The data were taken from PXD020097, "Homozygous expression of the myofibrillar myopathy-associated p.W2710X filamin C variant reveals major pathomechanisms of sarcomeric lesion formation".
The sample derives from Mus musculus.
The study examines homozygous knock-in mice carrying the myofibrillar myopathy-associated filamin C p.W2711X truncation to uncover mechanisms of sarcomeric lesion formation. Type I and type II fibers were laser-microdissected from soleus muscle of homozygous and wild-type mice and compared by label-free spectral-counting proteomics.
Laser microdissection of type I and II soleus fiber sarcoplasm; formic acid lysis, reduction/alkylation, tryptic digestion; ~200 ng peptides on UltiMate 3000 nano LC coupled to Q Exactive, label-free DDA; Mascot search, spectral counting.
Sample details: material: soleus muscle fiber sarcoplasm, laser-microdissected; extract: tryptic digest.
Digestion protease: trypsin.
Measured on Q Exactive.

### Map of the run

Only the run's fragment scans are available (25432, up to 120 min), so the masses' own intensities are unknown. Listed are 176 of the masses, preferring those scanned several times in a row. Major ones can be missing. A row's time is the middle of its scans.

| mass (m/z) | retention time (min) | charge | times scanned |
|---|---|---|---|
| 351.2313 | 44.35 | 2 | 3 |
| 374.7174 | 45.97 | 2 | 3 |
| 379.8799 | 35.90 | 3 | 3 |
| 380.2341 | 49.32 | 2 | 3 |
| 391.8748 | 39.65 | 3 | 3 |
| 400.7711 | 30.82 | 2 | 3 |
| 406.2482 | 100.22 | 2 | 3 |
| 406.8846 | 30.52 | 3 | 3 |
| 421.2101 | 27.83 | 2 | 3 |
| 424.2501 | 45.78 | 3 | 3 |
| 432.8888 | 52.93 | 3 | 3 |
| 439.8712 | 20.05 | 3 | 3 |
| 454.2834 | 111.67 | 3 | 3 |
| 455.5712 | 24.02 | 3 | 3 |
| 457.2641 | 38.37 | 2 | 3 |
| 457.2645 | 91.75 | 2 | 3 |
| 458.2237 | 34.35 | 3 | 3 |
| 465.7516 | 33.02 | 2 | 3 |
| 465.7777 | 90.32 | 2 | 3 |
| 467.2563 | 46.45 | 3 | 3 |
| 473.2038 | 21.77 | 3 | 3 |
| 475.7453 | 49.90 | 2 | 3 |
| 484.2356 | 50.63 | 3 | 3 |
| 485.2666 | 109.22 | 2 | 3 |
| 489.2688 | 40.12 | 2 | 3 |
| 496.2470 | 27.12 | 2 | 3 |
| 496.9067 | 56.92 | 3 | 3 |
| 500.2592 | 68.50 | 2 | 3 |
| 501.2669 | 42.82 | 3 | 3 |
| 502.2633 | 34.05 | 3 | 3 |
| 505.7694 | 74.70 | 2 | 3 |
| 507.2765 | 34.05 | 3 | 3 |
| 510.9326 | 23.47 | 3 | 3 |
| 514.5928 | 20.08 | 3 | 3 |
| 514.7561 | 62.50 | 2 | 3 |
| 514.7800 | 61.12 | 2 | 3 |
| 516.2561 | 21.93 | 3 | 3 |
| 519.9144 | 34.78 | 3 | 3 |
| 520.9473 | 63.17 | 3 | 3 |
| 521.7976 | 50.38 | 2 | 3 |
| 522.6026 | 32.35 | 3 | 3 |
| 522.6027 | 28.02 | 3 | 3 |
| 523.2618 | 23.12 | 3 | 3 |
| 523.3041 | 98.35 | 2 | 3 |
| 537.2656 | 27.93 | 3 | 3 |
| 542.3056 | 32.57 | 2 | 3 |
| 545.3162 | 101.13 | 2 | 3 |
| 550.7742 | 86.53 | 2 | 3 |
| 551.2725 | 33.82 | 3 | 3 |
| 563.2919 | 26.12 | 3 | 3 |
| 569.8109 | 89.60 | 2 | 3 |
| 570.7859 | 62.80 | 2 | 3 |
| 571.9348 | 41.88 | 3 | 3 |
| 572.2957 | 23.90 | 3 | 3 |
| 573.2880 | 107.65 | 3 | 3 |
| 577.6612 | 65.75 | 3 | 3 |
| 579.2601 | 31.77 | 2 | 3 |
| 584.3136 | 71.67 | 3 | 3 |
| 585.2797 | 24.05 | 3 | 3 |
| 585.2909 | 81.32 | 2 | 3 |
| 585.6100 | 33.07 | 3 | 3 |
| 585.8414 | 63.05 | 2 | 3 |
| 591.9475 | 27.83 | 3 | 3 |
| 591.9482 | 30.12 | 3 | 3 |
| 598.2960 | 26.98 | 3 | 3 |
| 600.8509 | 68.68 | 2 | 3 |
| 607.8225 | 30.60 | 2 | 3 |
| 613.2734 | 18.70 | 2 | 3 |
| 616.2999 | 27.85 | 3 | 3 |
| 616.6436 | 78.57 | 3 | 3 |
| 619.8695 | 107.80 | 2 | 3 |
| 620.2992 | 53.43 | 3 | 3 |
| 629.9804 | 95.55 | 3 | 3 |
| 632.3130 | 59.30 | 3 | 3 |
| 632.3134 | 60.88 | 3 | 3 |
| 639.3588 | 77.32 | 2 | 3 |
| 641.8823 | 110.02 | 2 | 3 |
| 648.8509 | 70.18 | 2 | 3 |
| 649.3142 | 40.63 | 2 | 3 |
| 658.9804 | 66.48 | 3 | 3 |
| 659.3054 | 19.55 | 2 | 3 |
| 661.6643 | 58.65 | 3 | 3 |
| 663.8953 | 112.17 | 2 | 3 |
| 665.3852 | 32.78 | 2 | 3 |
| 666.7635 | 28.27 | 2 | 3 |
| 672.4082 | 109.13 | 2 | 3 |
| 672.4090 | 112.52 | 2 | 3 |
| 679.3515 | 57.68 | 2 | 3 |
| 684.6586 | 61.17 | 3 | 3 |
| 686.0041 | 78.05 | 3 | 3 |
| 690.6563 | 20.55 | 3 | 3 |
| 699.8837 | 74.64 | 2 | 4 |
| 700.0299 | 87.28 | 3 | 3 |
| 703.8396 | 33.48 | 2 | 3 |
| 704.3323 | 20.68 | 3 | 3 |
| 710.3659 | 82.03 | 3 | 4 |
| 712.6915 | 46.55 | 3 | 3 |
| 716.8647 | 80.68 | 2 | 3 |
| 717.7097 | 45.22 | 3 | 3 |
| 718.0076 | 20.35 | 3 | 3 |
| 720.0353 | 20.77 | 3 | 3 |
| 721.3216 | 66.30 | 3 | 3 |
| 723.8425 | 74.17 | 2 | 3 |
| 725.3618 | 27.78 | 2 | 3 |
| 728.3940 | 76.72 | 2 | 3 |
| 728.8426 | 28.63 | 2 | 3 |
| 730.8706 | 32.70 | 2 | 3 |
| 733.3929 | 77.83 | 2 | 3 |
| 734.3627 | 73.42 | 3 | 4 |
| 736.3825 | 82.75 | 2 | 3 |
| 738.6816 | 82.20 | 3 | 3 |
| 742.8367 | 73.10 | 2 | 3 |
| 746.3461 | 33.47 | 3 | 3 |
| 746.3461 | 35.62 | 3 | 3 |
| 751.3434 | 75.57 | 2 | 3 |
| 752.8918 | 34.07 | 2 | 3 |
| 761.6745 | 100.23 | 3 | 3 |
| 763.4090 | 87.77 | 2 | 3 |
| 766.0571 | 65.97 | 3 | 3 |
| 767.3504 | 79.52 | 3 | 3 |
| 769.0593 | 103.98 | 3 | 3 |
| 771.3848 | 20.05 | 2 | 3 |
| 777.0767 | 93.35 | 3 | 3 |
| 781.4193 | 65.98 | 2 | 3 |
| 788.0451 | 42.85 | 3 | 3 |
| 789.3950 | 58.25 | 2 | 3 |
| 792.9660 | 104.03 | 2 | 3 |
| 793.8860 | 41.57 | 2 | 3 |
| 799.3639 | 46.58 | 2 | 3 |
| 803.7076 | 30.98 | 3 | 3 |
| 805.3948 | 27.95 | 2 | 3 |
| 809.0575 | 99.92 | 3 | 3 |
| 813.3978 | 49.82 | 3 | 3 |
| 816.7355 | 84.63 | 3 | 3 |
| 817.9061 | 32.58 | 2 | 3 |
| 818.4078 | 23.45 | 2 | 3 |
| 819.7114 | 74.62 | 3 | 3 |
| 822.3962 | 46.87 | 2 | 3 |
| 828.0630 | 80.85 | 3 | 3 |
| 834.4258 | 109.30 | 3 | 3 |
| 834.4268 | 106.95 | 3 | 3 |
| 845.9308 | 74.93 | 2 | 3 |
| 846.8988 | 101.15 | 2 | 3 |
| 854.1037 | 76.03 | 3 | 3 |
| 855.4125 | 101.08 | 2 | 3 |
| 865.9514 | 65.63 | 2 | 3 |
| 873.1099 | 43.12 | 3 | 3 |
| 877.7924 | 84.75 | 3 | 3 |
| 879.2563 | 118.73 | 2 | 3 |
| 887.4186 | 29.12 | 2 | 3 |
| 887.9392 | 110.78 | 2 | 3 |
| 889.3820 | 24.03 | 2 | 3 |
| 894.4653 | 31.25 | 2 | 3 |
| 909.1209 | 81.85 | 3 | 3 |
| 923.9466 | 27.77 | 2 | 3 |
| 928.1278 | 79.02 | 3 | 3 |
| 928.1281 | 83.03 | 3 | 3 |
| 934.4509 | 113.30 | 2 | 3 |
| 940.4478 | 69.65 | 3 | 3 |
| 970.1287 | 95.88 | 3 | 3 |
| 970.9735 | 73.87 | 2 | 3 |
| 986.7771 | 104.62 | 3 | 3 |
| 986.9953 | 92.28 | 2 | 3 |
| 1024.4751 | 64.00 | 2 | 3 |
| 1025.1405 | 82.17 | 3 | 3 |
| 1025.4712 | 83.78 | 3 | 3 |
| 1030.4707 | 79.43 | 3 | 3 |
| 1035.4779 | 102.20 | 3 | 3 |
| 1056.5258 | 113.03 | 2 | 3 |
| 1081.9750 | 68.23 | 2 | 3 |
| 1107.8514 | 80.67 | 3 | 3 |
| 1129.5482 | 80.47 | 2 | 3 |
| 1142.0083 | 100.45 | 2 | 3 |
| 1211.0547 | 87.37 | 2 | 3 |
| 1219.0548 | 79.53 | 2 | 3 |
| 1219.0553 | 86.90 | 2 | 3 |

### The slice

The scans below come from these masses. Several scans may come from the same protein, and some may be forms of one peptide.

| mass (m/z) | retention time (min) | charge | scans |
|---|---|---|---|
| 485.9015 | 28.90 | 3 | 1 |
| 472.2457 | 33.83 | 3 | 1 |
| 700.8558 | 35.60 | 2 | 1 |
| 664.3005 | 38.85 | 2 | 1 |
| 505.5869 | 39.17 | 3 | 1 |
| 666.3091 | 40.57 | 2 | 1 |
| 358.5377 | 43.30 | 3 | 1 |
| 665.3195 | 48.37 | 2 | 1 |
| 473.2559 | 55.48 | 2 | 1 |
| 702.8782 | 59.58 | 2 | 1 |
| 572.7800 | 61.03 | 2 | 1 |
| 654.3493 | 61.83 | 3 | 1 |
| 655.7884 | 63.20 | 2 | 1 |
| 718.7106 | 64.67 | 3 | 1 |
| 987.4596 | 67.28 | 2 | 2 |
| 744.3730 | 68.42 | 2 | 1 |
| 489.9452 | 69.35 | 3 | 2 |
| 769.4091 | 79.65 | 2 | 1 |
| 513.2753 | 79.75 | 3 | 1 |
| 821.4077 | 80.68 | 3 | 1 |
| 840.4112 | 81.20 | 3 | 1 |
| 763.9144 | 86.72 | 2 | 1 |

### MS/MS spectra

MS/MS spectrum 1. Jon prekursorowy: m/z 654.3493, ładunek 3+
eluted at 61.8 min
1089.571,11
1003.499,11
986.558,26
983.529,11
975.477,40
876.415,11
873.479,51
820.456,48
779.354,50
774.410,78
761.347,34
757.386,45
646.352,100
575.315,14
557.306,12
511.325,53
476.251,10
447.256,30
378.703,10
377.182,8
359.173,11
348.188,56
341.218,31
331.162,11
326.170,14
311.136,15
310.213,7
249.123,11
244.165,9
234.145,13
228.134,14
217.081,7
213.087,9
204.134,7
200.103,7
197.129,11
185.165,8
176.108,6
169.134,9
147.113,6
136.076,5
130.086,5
Sequence: FTQVTDSPVLVQAQVNSK - 0.99
Source protein: Nebulin (Neb, A0A571BF58)
Peak annotations: y1 (147.113), y2 (234.145), y3 (348.188), y4 (447.256), y5 (575.315), y6 (646.352), y7 (774.410), y8 (873.479), y9 (986.558), b2 (249.123), b3 (377.182), b4 (476.251), b7 (779.354), b8 (876.415), b9 (975.477), y1-17 (130.086), y3-17 (331.162), y5-18 (557.306), y7-17 (757.386), y7-18^2 (378.703), b3-18 (359.173), b7-18 (761.347), internal-PV-28 (169.134), internal-PV (197.129), internal-QA (200.103), internal-TD (217.081), internal-QV (228.134), internal-PVL (310.213), internal-LVQ (341.218)

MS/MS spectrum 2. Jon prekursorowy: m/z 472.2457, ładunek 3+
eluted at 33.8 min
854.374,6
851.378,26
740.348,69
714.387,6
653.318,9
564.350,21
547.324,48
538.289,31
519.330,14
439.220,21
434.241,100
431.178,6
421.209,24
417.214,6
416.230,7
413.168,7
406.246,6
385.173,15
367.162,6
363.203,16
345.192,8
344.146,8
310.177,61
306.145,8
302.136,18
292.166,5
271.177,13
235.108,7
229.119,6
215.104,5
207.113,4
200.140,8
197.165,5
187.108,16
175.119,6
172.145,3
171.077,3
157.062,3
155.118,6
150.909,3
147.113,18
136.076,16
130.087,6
Sequence: KAYALQSDVEYK - 0.99
Source protein: Nebulin (Neb, A0A571BF58)
Peak annotations: y1 (147.113), y2 (310.177), y3 (439.220), y4 (538.289), y5 (653.318), y6 (740.348), b2 (200.140), b3 (363.203), b4 (434.241), b5 (547.324), y1-17 (130.087), y2-18 (292.166), y3-18 (421.209), y7-17 (851.378), b3-18 (345.192), b4-18 (416.230), b4-17 (417.214), a2 (172.145), a4 (406.246), a5 (519.330), internal-DV-28 (187.108), internal-AY-28 (207.113), internal-DV (215.104), internal-VE (229.119), internal-AY (235.108), internal-SDV (302.136), internal-AYA (306.145), internal-DVE (344.146), internal-SDVE (431.178), imm. Y (136.076)

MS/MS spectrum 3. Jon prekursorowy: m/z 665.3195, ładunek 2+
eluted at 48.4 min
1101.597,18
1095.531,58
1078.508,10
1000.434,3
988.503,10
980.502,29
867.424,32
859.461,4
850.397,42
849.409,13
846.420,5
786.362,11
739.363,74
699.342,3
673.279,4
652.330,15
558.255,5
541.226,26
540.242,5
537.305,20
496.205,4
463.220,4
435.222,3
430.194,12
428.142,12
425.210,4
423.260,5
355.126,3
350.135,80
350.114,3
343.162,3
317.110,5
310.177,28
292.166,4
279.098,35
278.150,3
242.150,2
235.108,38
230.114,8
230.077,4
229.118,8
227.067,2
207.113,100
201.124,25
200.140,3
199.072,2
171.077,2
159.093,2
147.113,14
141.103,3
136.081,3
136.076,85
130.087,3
Sequence: AYDLQSDNLYK - 0.99
Source protein: Nebulin (Neb, A0A571BF58)
Peak annotations: y1 (147.113), y2 (310.177), y3 (423.260), y4 (537.305), y5 (652.330), y6 (739.363), y7 (867.424), y8 (980.502), y9 (1095.531), b2 (235.108), b3 (350.135), b4 (463.220), y1-17 (130.087), y2-18 (292.166), y7-18 (849.409), y7-17 (850.397), y7-18^2 (425.210), y9-17 (1078.508), a2 (207.113), a4 (435.222), internal-DL-28 (201.124), internal-DL (229.118), internal-DN (230.077), internal-LQ (242.150), internal-YD (279.098), internal-SDN (317.110), internal-DNL (343.162), internal-SDNL (430.194), imm. Y (136.076)

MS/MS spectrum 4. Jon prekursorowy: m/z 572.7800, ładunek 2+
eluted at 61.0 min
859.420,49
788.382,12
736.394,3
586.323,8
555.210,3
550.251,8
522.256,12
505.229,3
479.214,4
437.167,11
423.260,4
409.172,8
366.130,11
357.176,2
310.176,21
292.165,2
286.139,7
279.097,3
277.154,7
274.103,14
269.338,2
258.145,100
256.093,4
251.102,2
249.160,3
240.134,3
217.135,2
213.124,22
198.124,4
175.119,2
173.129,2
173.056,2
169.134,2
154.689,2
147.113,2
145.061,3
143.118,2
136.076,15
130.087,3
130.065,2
Sequence: (cam)-DIASDYLYK - 0.85
Source protein: Nebulin (Neb, A0A571BF58)
Peak annotations: y1 (147.113), y2 (310.176), y3 (423.260), y4 (586.323), y6 (788.382), y7 (859.420), b1 (173.056), b2 (286.139), b3 (357.176), y1-17 (130.087), y2-18 (292.165), a1 (145.061), a2 (258.145), internal-YL-28 (249.160), internal-DY-28 (251.102), internal-ASD-18 (256.093), internal-ASD (274.103), internal-YL (277.154), internal-DY (279.097), internal-SDY (366.130), internal-ASDY (437.167), internal-SDYL (479.214), imm. Y (136.076)

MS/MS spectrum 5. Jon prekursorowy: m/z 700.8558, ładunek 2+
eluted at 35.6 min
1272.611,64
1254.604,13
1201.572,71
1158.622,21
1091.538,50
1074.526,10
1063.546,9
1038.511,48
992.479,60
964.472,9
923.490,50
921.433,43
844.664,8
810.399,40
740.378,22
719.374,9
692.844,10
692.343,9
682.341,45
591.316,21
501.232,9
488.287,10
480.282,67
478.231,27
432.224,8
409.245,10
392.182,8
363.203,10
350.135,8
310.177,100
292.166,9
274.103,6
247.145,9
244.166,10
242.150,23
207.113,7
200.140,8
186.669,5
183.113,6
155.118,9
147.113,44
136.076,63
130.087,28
Sequence: KAYDLQSDAVYK - 0.99
Source protein: Nebulin (Neb, A0A571BF58)
Peak annotations: y1 (147.113), y2 (310.177), y3 (409.245), y4 (480.282), y6 (682.341), y7 (810.399), y8 (923.490), y9 (1038.511), y10 (1201.572), y11 (1272.611), b2 (200.140), b3 (363.203), b4 (478.231), b5 (591.316), b6 (719.374), b8 (921.433), b9 (992.479), b10 (1091.538), b11 (1254.604), y1-17 (130.087), y2-18 (292.166), b2-17 (183.113), a9 (964.472), a10 (1063.546), parent-17^2 (692.343), internal-LQ (242.150), internal-SDA (274.103), internal-AYD (350.135), internal-YDL (392.182), imm. Y (136.076), parent-17^2+i (692.844)

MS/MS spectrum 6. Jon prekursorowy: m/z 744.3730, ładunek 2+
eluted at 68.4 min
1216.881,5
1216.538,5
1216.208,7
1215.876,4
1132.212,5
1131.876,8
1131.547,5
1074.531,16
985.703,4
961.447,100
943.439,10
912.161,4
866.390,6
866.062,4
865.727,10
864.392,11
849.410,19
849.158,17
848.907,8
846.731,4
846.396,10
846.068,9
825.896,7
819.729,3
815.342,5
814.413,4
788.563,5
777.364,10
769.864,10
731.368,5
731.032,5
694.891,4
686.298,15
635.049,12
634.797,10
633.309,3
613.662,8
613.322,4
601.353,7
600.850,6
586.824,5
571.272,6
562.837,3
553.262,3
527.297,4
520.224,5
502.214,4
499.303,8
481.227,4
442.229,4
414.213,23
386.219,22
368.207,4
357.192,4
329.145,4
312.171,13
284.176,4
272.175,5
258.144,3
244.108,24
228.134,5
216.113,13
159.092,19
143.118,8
Sequence: GIGWIPSGSLEDEK - 0.99
Source protein: Nebulin (Neb, A0A571BF58)
Peak annotations: y4 (520.224), y5 (633.309), y7 (777.364), y8 (864.392), y9 (961.447), y9^2 (481.227), y10 (1074.531), b3 (228.134), b4 (414.213), b5 (527.297), y2-18 (258.144), y4-18 (502.214), y9-18 (943.439), a2 (143.118), a4 (386.219), a5 (499.303), internal-PSGS (329.145), internal-IGW (357.192), internal-PSGSL (442.229), internal-PSGSLE (571.272), imm. W (159.092)

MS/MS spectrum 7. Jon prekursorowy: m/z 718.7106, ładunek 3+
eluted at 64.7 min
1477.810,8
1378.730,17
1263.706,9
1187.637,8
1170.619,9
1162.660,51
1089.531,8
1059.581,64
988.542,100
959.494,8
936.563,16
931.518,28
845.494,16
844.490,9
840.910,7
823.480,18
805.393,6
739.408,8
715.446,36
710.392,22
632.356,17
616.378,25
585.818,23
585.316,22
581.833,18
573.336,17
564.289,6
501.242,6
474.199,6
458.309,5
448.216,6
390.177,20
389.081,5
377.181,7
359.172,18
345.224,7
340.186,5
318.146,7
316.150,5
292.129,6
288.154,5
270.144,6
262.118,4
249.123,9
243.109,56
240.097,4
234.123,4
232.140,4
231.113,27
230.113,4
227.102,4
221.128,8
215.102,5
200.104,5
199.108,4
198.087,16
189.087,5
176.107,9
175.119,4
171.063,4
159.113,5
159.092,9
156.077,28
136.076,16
Sequence: (cam)-ANFTSVVDTPEIIHAQQVK - 0.70
Source protein: Nebulin (Neb, A0A571BF58), if the peptide is right
Peak annotations: y5 (573.336), y6 (710.392), y7 (823.480), y8 (936.563), y10 (1162.660), y10^2 (581.833), y11 (1263.706), y11^2 (632.356), y12 (1378.730), y13 (1477.810), y13^2 (739.408), b2 (243.109), b3 (390.177), b10 (1089.531), b4-17 (474.199), internal-TSV-18 (270.144), internal-TSV (288.154), internal-VDT (316.150), internal-PEI (340.186)

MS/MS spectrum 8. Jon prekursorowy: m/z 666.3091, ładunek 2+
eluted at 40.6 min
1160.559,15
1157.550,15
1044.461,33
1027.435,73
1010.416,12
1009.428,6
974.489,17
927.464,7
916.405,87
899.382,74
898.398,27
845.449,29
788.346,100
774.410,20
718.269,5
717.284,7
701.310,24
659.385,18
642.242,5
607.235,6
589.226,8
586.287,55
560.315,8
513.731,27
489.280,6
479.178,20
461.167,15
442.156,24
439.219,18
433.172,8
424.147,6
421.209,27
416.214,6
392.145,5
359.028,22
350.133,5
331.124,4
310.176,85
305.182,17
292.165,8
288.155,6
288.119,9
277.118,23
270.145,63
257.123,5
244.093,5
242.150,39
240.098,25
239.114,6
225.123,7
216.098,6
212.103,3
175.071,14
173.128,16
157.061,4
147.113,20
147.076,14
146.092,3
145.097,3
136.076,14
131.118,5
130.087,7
Sequence: SSLQQSDFEYK - 0.99
Source protein: Nebulin (Neb, A0A571BF58)
Peak annotations: y1 (147.113), y2 (310.176), y3 (439.219), y4 (586.287), y5 (701.310), y6 (788.346), y7 (916.405), y8 (1044.461), y9 (1157.550), b2 (175.071), b3 (288.155), b4 (416.214), y1-17 (130.087), y2-18 (292.165), y3-18 (421.209), y7-18 (898.398), y7-17 (899.382), y8-17 (1027.435), y8-18^2 (513.731), b2-18 (157.061), b3-18 (270.145), a2 (147.076), internal-QS (216.098), internal-LQ (242.150), internal-QQ (257.123), internal-FE (277.118), internal-QSD (331.124), internal-SDF (350.133), internal-DFE (392.145), internal-SDFE (479.178), imm. Y (136.076)
Apparently also in the isolation window: ATDAEADVASLNR (2+), giving b3 (288.119), y4 (489.280), y5 (560.315), y6 (659.385), y7 (774.410), y8 (845.449), y9 (974.489), y11 (1160.559)

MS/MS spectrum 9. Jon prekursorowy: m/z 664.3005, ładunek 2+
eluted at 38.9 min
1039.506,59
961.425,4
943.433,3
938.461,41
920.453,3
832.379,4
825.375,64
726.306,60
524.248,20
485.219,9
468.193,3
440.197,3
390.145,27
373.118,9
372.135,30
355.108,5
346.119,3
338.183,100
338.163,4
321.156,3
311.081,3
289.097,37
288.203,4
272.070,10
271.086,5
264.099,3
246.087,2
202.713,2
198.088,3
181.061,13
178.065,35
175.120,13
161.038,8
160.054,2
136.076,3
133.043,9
Sequence: C(cam)QTLVSDADYR - 0.99
Source protein: Nebulin (Neb, A0A571BF58)
Peak annotations: y1 (175.120), y2 (338.183), y4 (524.248), y6 (726.306), y7 (825.375), y8 (938.461), y9 (1039.506), b2 (289.097), b3 (390.145), y2-17 (321.156), y8-18 (920.453), b2-18 (271.086), b2-17 (272.070), b3-18 (372.135), b3-17 (373.118), b4-18 (485.219), a1 (133.043), imm. Y (136.076)

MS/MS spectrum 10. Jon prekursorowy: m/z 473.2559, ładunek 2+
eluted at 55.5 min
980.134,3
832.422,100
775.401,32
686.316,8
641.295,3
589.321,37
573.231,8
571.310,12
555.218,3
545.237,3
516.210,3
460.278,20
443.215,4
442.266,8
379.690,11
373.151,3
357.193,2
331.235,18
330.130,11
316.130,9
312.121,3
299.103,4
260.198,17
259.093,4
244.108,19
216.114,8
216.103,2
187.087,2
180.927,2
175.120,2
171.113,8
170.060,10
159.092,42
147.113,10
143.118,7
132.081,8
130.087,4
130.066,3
Sequence: LGWEEALK - 0.99
Source protein: Nebulin (Neb, A0A571BF58)
Peak annotations: y1 (147.113), y2 (260.198), y3 (331.235), y4 (460.278), y5 (589.321), y6 (775.401), y7 (832.422), b2 (171.113), b3 (357.193), b6 (686.316), y1-17 (130.087), y4-18 (442.266), y5-18 (571.310), y6-17^2 (379.690), a2 (143.118), internal-GW-28 (216.114), internal-GW (244.108), internal-EE (259.093), internal-EEA-18 (312.121), internal-WE (316.130), internal-EEA (330.130), internal-GWE (373.151), internal-EEAL (443.215), internal-WEEA (516.210), imm. W (159.092)

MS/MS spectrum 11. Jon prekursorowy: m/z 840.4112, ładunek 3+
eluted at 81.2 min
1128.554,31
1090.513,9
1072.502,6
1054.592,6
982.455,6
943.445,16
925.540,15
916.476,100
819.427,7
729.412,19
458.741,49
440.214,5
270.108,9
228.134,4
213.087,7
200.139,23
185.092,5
Sequence: (cam)-GLTEQQTQFTSLPDPPEVEFAK - 0.40
Source protein: Nebulin (Neb, A0A571BF58), if the peptide is right
Peak annotations: y7 (819.427), y8 (916.476), y8^2 (458.741), y10 (1128.554), b2 (228.134), b8 (943.445), b9 (1090.513), b4-18 (440.214), b9-18 (1072.502), a2 (200.139), internal-PD-28 (185.092), internal-PD (213.087)

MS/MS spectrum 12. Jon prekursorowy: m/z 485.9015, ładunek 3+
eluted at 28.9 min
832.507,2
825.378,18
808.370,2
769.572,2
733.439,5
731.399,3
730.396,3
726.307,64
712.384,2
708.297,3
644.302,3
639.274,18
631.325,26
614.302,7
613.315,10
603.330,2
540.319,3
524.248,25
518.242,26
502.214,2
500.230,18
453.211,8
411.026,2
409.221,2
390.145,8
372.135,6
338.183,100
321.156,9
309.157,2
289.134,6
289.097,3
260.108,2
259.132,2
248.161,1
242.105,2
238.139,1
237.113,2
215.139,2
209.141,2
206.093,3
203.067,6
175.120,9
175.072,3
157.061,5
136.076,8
Relative to scan 9, the neutral mass is about 128.10 Da heavier. Shared peaks include scan 9's y1, y2, y4, y6 and y7. Shifted by that mass: that scan's b3 to 518.242 (b4 here).
Sequence: KC(cam)QTLVSDADYR - 0.99
Source protein: Nebulin (Neb, A0A571BF58)
Peak annotations: y1 (175.120), y2 (338.183), y3 (453.211), y4 (524.248), y5 (639.274), y6 (726.307), y7 (825.378), b2 (289.134), b4 (518.242), b5 (631.325), b6 (730.396), b7^2 (409.221), y2-17 (321.156), y6-18 (708.297), b4-18 (500.230), b5-18 (613.315), b5-17 (614.302), b6-18 (712.384), a5 (603.330), internal-SD-28 (175.072), internal-SD (203.067), internal-TL (215.139), internal-C(cam)Q (289.097), internal-C(cam)QT-18 (372.135), internal-C(cam)QT (390.145), imm. Y (136.076)

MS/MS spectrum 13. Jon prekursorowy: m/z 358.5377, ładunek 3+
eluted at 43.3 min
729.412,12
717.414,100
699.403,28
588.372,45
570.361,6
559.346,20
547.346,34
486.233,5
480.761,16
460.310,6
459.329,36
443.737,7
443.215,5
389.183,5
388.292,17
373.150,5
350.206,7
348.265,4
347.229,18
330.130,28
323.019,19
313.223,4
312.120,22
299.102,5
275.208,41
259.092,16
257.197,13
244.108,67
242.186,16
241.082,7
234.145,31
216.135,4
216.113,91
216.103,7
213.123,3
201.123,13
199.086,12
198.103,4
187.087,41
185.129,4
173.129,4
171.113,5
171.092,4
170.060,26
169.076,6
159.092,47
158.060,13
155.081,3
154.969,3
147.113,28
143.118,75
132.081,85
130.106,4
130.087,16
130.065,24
Compared with scan 10, the neutral mass is about 128.09 Da heavier. Shared peaks include scan 10's b2 and y1. Moved by the same mass: that scan's y2 to 388.292 (y3 here), y3 to 459.329 (y4 here), y4 to 588.372 (y5 here), y5 to 717.414 (y6 here).
Sequence: LGWEEALKK - 0.99
Source protein: Nebulin (Neb, A0A571BF58)
Peak annotations: y1 (147.113), y2 (275.208), y3 (388.292), y4 (459.329), y5 (588.372), y6 (717.414), y8^2 (480.761), b2 (171.113), b4 (486.233), y1-17 (130.087), y2-18 (257.197), y5-18 (570.361), y6-18 (699.403), y6-18^2 (350.206), y7-17^2 (443.737), a2 (143.118), internal-AL (185.129), internal-GW-28 (216.113), internal-EE-18 (241.082), internal-LK (242.186), internal-GW (244.108), internal-EE (259.092), internal-EEA-18 (312.120), internal-ALK (313.223), internal-EEA (330.130), internal-GWE (373.150), internal-EEAL (443.215), imm. W (159.092)

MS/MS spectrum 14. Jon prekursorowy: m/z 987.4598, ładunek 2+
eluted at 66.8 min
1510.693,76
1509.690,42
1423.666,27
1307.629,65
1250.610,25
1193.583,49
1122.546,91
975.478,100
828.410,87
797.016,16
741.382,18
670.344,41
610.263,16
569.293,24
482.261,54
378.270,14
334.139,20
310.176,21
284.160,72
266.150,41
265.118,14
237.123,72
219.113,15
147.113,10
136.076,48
Sequence: LSTYSDGGAFFSATSTAYK - 0.99
Source protein: Nebulin (Neb, A0A571BF58)
Peak annotations: y1 (147.113), y2 (310.176), y4 (482.261), y5 (569.293), y6 (670.344), y7 (741.382), y8 (828.410), y9 (975.478), y10 (1122.546), y11 (1193.583), y12 (1250.610), y13 (1307.629), y15 (1509.690), b3-18 (284.160), internal-AF (219.113), internal-TY-28 (237.123), internal-TY (265.118), imm. Y (136.076), y15+i (1510.693)

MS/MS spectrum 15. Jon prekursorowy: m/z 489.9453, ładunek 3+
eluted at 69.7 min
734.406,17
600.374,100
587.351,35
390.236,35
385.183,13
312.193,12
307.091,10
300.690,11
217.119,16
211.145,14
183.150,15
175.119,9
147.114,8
Sequence: GNNVLADAIPITAAK - 0.90
Source protein: Nebulin (Neb, A0A571BF58)
Peak annotations: y1 (147.114), y4 (390.236), y6 (600.374), y6^2 (300.690), b4 (385.183), internal-IP-28 (183.150), internal-IP (211.145), internal-PIT (312.193)

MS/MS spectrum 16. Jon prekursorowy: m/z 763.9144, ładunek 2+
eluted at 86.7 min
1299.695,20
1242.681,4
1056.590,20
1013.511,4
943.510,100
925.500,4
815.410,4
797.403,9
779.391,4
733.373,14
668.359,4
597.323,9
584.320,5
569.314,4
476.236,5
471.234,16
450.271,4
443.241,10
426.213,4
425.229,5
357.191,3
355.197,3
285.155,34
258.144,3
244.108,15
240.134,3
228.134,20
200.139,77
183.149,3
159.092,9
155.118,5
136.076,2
Sequence: (cam)-GIGWLPLGSLEAEK - 0.35
Source protein: Nebulin (Neb, A0A571BF58), if the peptide is right
Peak annotations: y4 (476.236), y7 (733.373), y9 (943.510), y10 (1056.590), y11 (1242.681), y12 (1299.695), b2 (228.134), b3 (285.155), b4 (471.234), b5 (584.320), y2-18 (258.144), y9-18 (925.500), a2 (200.139), a4 (443.241), internal-GW (244.108), internal-PLGS (355.197), internal-IGW (357.191), internal-PLGSLE (597.323), imm. W (159.092)

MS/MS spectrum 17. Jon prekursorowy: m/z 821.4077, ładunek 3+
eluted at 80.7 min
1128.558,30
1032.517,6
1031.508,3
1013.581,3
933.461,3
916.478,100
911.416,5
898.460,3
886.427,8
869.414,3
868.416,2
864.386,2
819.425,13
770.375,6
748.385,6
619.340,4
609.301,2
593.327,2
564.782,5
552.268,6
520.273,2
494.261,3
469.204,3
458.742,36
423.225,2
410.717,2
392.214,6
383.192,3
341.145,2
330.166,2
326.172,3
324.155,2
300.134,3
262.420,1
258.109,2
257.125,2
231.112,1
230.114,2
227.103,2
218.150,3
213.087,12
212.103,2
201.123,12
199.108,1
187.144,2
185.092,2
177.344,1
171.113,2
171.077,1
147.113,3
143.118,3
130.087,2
Sequence: GLTEQQTQFTSLPDPPEVEFAK - 0.90
Source protein: Nebulin (Neb, A0A571BF58)
Peak annotations: y1 (147.113), y2 (218.150), y4 (494.261), y5 (593.327), y7 (819.425), y8 (916.478), y8^2 (458.742), y9 (1031.508), y10 (1128.558), y10^2 (564.782), b2 (171.113), b8 (886.427), y1-17 (130.087), y2-17 (201.123), y8-18 (898.460), b4-18 (383.192), b8-18 (868.416), a2 (143.118), internal-PD-28 (185.092), internal-PE-28 (199.108), internal-QT-18 (212.103), internal-PD (213.087), internal-PE (227.103), internal-QT (230.114), internal-QQ (257.125), internal-EQ (258.109), internal-PPE (324.155), internal-LPD (326.172), internal-LPDP (423.225), internal-PPEVE (552.268)

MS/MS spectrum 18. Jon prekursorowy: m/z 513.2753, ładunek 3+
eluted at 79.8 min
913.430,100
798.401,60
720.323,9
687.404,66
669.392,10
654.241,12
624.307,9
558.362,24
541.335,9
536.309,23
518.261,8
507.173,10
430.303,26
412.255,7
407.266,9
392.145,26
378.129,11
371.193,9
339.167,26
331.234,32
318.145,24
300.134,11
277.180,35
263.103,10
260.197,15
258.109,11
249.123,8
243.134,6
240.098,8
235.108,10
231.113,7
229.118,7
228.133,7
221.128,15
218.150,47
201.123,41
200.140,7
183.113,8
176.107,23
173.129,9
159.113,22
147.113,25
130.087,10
Sequence: FTSVTDSLEQVLAK - 0.99
Source protein: Nebulin (Neb, A0A571BF58)
Peak annotations: y1 (147.113), y2 (218.150), y3 (331.234), y4 (430.303), y5 (558.362), y6 (687.404), b2 (249.123), y1-17 (130.087), y2-18 (200.140), y2-17 (201.123), y5-17 (541.335), y6-18 (669.392), b2-18 (231.113), b3-18 (318.145), b5-18 (518.261), b7-18 (720.323), a2 (221.128), internal-QV (228.133), internal-EQ-18 (240.098), internal-LE (243.134), internal-EQ (258.109), internal-LEQ (371.193), internal-QVLA (412.255)
Apparently also in the isolation window: IDFDEFLK (2+), giving b2 (229.118), y2 (260.197), y3 (407.266), y4 (536.309), y6 (798.401), y7 (913.430)

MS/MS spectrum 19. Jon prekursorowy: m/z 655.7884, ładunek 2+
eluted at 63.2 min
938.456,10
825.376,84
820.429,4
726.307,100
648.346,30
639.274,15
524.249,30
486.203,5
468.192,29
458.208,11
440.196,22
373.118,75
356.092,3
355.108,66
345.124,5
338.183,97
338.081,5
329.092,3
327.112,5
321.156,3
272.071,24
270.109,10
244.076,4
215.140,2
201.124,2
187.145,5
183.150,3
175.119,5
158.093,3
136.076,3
Compared with scan 9, this peptide measures about 17.02 Da lighter. Recurring here: scan 9's y1, y2, y4, y6, y7 and y8. Moved by the same mass: scan 9's b2 to 272.071, b3 to 373.118.
Sequence: C(cam)Q(-nh3)TLVSDADYR - 0.75
Source protein: Nebulin (Neb, A0A571BF58), if the peptide is right
Peak annotations: y1 (175.119), y2 (338.183), y4 (524.249), y5 (639.274), y6 (726.307), y7 (825.376), y8 (938.456), b2 (272.071), b3 (373.118), b4 (486.203), y1-17 (158.093), y2-17 (321.156), b3-18 (355.108), b3-17 (356.092), b4-18 (468.192), a2 (244.076), a3 (345.124), a4 (458.208), internal-TL-28 (187.145), internal-TL (215.140), imm. Y (136.076)

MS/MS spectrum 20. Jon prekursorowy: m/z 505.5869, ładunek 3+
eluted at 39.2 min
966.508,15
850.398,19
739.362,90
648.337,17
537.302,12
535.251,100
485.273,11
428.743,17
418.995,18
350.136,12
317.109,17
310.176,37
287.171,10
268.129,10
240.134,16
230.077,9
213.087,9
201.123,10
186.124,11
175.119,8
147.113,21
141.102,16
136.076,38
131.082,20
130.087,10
Relative to scan 3, the neutral mass is about 185.11 Da heavier. Shared peaks include scan 3's y1, y2, y4 and y6. Moved by the same mass: scan 3's b3 to 535.251 (b4 here), b4 to 648.337 (b5 here).
Sequence: (cam)-KAYDLQSDNLYK - 0.85
Source protein: Nebulin (Neb, A0A571BF58)
Peak annotations: y1 (147.113), y2 (310.176), y4 (537.302), y6 (739.362), b1 (186.124), b4 (535.251), b4^2 (268.129), b5 (648.337), y1-17 (130.087), y7-17 (850.398), b2-17 (240.134), internal-DN (230.077), internal-SDN (317.109), internal-AYD (350.136), imm. Y (136.076)

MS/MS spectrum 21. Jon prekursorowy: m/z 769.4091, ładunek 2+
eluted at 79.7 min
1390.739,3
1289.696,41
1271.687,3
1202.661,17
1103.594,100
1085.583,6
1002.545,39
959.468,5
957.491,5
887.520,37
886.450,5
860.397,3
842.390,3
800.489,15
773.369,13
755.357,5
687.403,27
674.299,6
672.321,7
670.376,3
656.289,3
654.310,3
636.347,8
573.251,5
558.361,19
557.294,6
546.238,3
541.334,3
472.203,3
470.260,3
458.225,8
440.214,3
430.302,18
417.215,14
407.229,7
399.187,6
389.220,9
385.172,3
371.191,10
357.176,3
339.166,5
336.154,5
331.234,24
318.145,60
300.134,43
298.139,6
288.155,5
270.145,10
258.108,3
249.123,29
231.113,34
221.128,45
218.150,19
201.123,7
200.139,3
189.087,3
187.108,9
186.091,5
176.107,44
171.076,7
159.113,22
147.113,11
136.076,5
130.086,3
Same neutral mass as scan 18, in a different charge state and at about the same time. Shared peaks include that scan's b2, y1, y2, y3, y4, y5 and y6.
Sequence: FTSVTDSLEQVLAK - 0.99
Source protein: Nebulin (Neb, A0A571BF58)
Peak annotations: y1 (147.113), y2 (218.150), y3 (331.234), y4 (430.302), y5 (558.361), y6 (687.403), y7 (800.489), y8 (887.520), y9 (1002.545), y10 (1103.594), y11 (1202.661), y12 (1289.696), y13 (1390.739), b2 (249.123), b3 (336.154), y1-17 (130.086), y2-18 (200.139), y2-17 (201.123), y5-17 (541.334), y6-17 (670.376), y10-18 (1085.583), y12-18 (1271.687), y12-18^2 (636.347), b2-18 (231.113), b3-18 (318.145), b4-18 (417.215), a2 (221.128), internal-SV-28 (159.113), internal-TS-18 (171.076), internal-SV (187.108), internal-TS (189.087), internal-EQ (258.108), internal-TSV-18 (270.145), internal-TSV (288.155), internal-EQV-18 (339.166), internal-EQV (357.176), internal-LEQ (371.191), internal-SLEQ (458.225), internal-LEQV (470.260)

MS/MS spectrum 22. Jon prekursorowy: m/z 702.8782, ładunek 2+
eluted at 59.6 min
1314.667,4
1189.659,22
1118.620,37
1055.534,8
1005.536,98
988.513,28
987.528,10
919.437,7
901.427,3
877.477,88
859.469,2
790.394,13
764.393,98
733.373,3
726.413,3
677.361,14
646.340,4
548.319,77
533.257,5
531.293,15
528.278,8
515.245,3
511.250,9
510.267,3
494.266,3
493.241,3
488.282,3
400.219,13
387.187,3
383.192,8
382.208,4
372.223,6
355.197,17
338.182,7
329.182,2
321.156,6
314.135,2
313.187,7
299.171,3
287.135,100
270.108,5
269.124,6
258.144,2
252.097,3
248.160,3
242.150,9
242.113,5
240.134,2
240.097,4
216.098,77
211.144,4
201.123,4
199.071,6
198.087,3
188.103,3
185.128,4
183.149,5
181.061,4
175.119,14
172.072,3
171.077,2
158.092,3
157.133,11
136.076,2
Sequence: TNALQISEPLYR - 0.99
Source protein: Nebulin (Neb, A0A571BF58)
Peak annotations: y1 (175.119), y2 (338.182), y4 (548.319), y5 (677.361), y6 (764.393), y7 (877.477), y8 (1005.536), y9 (1118.620), y10 (1189.659), b2 (216.098), b3 (287.135), b4 (400.219), b5 (528.278), y1-17 (158.092), y2-17 (321.156), y4-17 (531.293), y7-18 (859.469), y8-18 (987.528), y8-17 (988.513), y8-18^2 (494.266), b2-18 (198.087), b2-17 (199.071), b3-18 (269.124), b3-17 (270.108), b4-18 (382.208), b4-17 (383.192), b5-18 (510.267), b5-17 (511.250), a2 (188.103), a4 (372.223), internal-AL-28 (157.133), internal-PL-28 (183.149), internal-AL (185.128), internal-IS (201.123), internal-PL (211.144), internal-LQ (242.150), internal-NAL (299.171), internal-ALQ (313.187), internal-SEP (314.135), internal-QIS (329.182), imm. Y (136.076)

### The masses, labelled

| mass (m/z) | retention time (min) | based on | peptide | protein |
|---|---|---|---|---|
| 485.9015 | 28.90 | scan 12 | KC(cam)QTLVSDADYR | Neb |
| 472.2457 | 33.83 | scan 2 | KAYALQSDVEYK | Neb |
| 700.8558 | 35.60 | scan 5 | KAYDLQSDAVYK | Neb |
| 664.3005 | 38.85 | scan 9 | C(cam)QTLVSDADYR | Neb |
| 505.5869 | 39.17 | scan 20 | (cam)-KAYDLQSDNLYK | Neb |
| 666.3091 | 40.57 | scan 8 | SSLQQSDFEYK | Neb |
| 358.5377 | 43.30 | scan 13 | LGWEEALKK | Neb |
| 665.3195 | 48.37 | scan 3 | AYDLQSDNLYK | Neb |
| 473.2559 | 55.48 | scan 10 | LGWEEALK | Neb |
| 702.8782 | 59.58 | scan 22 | TNALQISEPLYR | Neb |
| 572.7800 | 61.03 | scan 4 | (cam)-DIASDYLYK | Neb |
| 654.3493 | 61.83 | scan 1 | FTQVTDSPVLVQAQVNSK | Neb |
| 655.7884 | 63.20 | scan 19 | C(cam)Q(-nh3)TLVSDADYR (uncertain) | Neb, if the peptide is right |
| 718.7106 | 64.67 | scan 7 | (cam)-ANFTSVVDTPEIIHAQQVK (uncertain) | Neb, if the peptide is right |
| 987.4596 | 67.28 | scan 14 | LSTYSDGGAFFSATSTAYK | Neb |
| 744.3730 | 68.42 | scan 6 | GIGWIPSGSLEDEK | Neb |
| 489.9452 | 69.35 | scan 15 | GNNVLADAIPITAAK | Neb |
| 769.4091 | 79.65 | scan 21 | FTSVTDSLEQVLAK | Neb |
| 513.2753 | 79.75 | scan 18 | FTSVTDSLEQVLAK | Neb |
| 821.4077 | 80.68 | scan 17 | GLTEQQTQFTSLPDPPEVEFAK | Neb |
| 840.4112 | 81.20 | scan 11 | (cam)-GLTEQQTQFTSLPDPPEVEFAK (only a guess) | Neb, if the peptide is right |
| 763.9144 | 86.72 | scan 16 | (cam)-GIGWLPLGSLEAEK (only a guess) | Neb, if the peptide is right |

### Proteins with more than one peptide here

- Scans 1, 2, 3, 4, 5, 6, 8, 9, 10, 12, 13, 14, 15, 17, 18, 20, 21 and 22: 17 peptides of Nebulin (Neb, A0A571BF58). These scans cover residues 240-261, 497-514, 933-944, 1302-1316, 2269-2277, 2609-2620, 2659-2672, 2937-2950, 3612-3623, 3855-3866, 4409-4420, 4483-4491, 6332-6342 and 7415-7433 of its 7523 residues. Scans 7, 11, 16 and 19 may belong here too.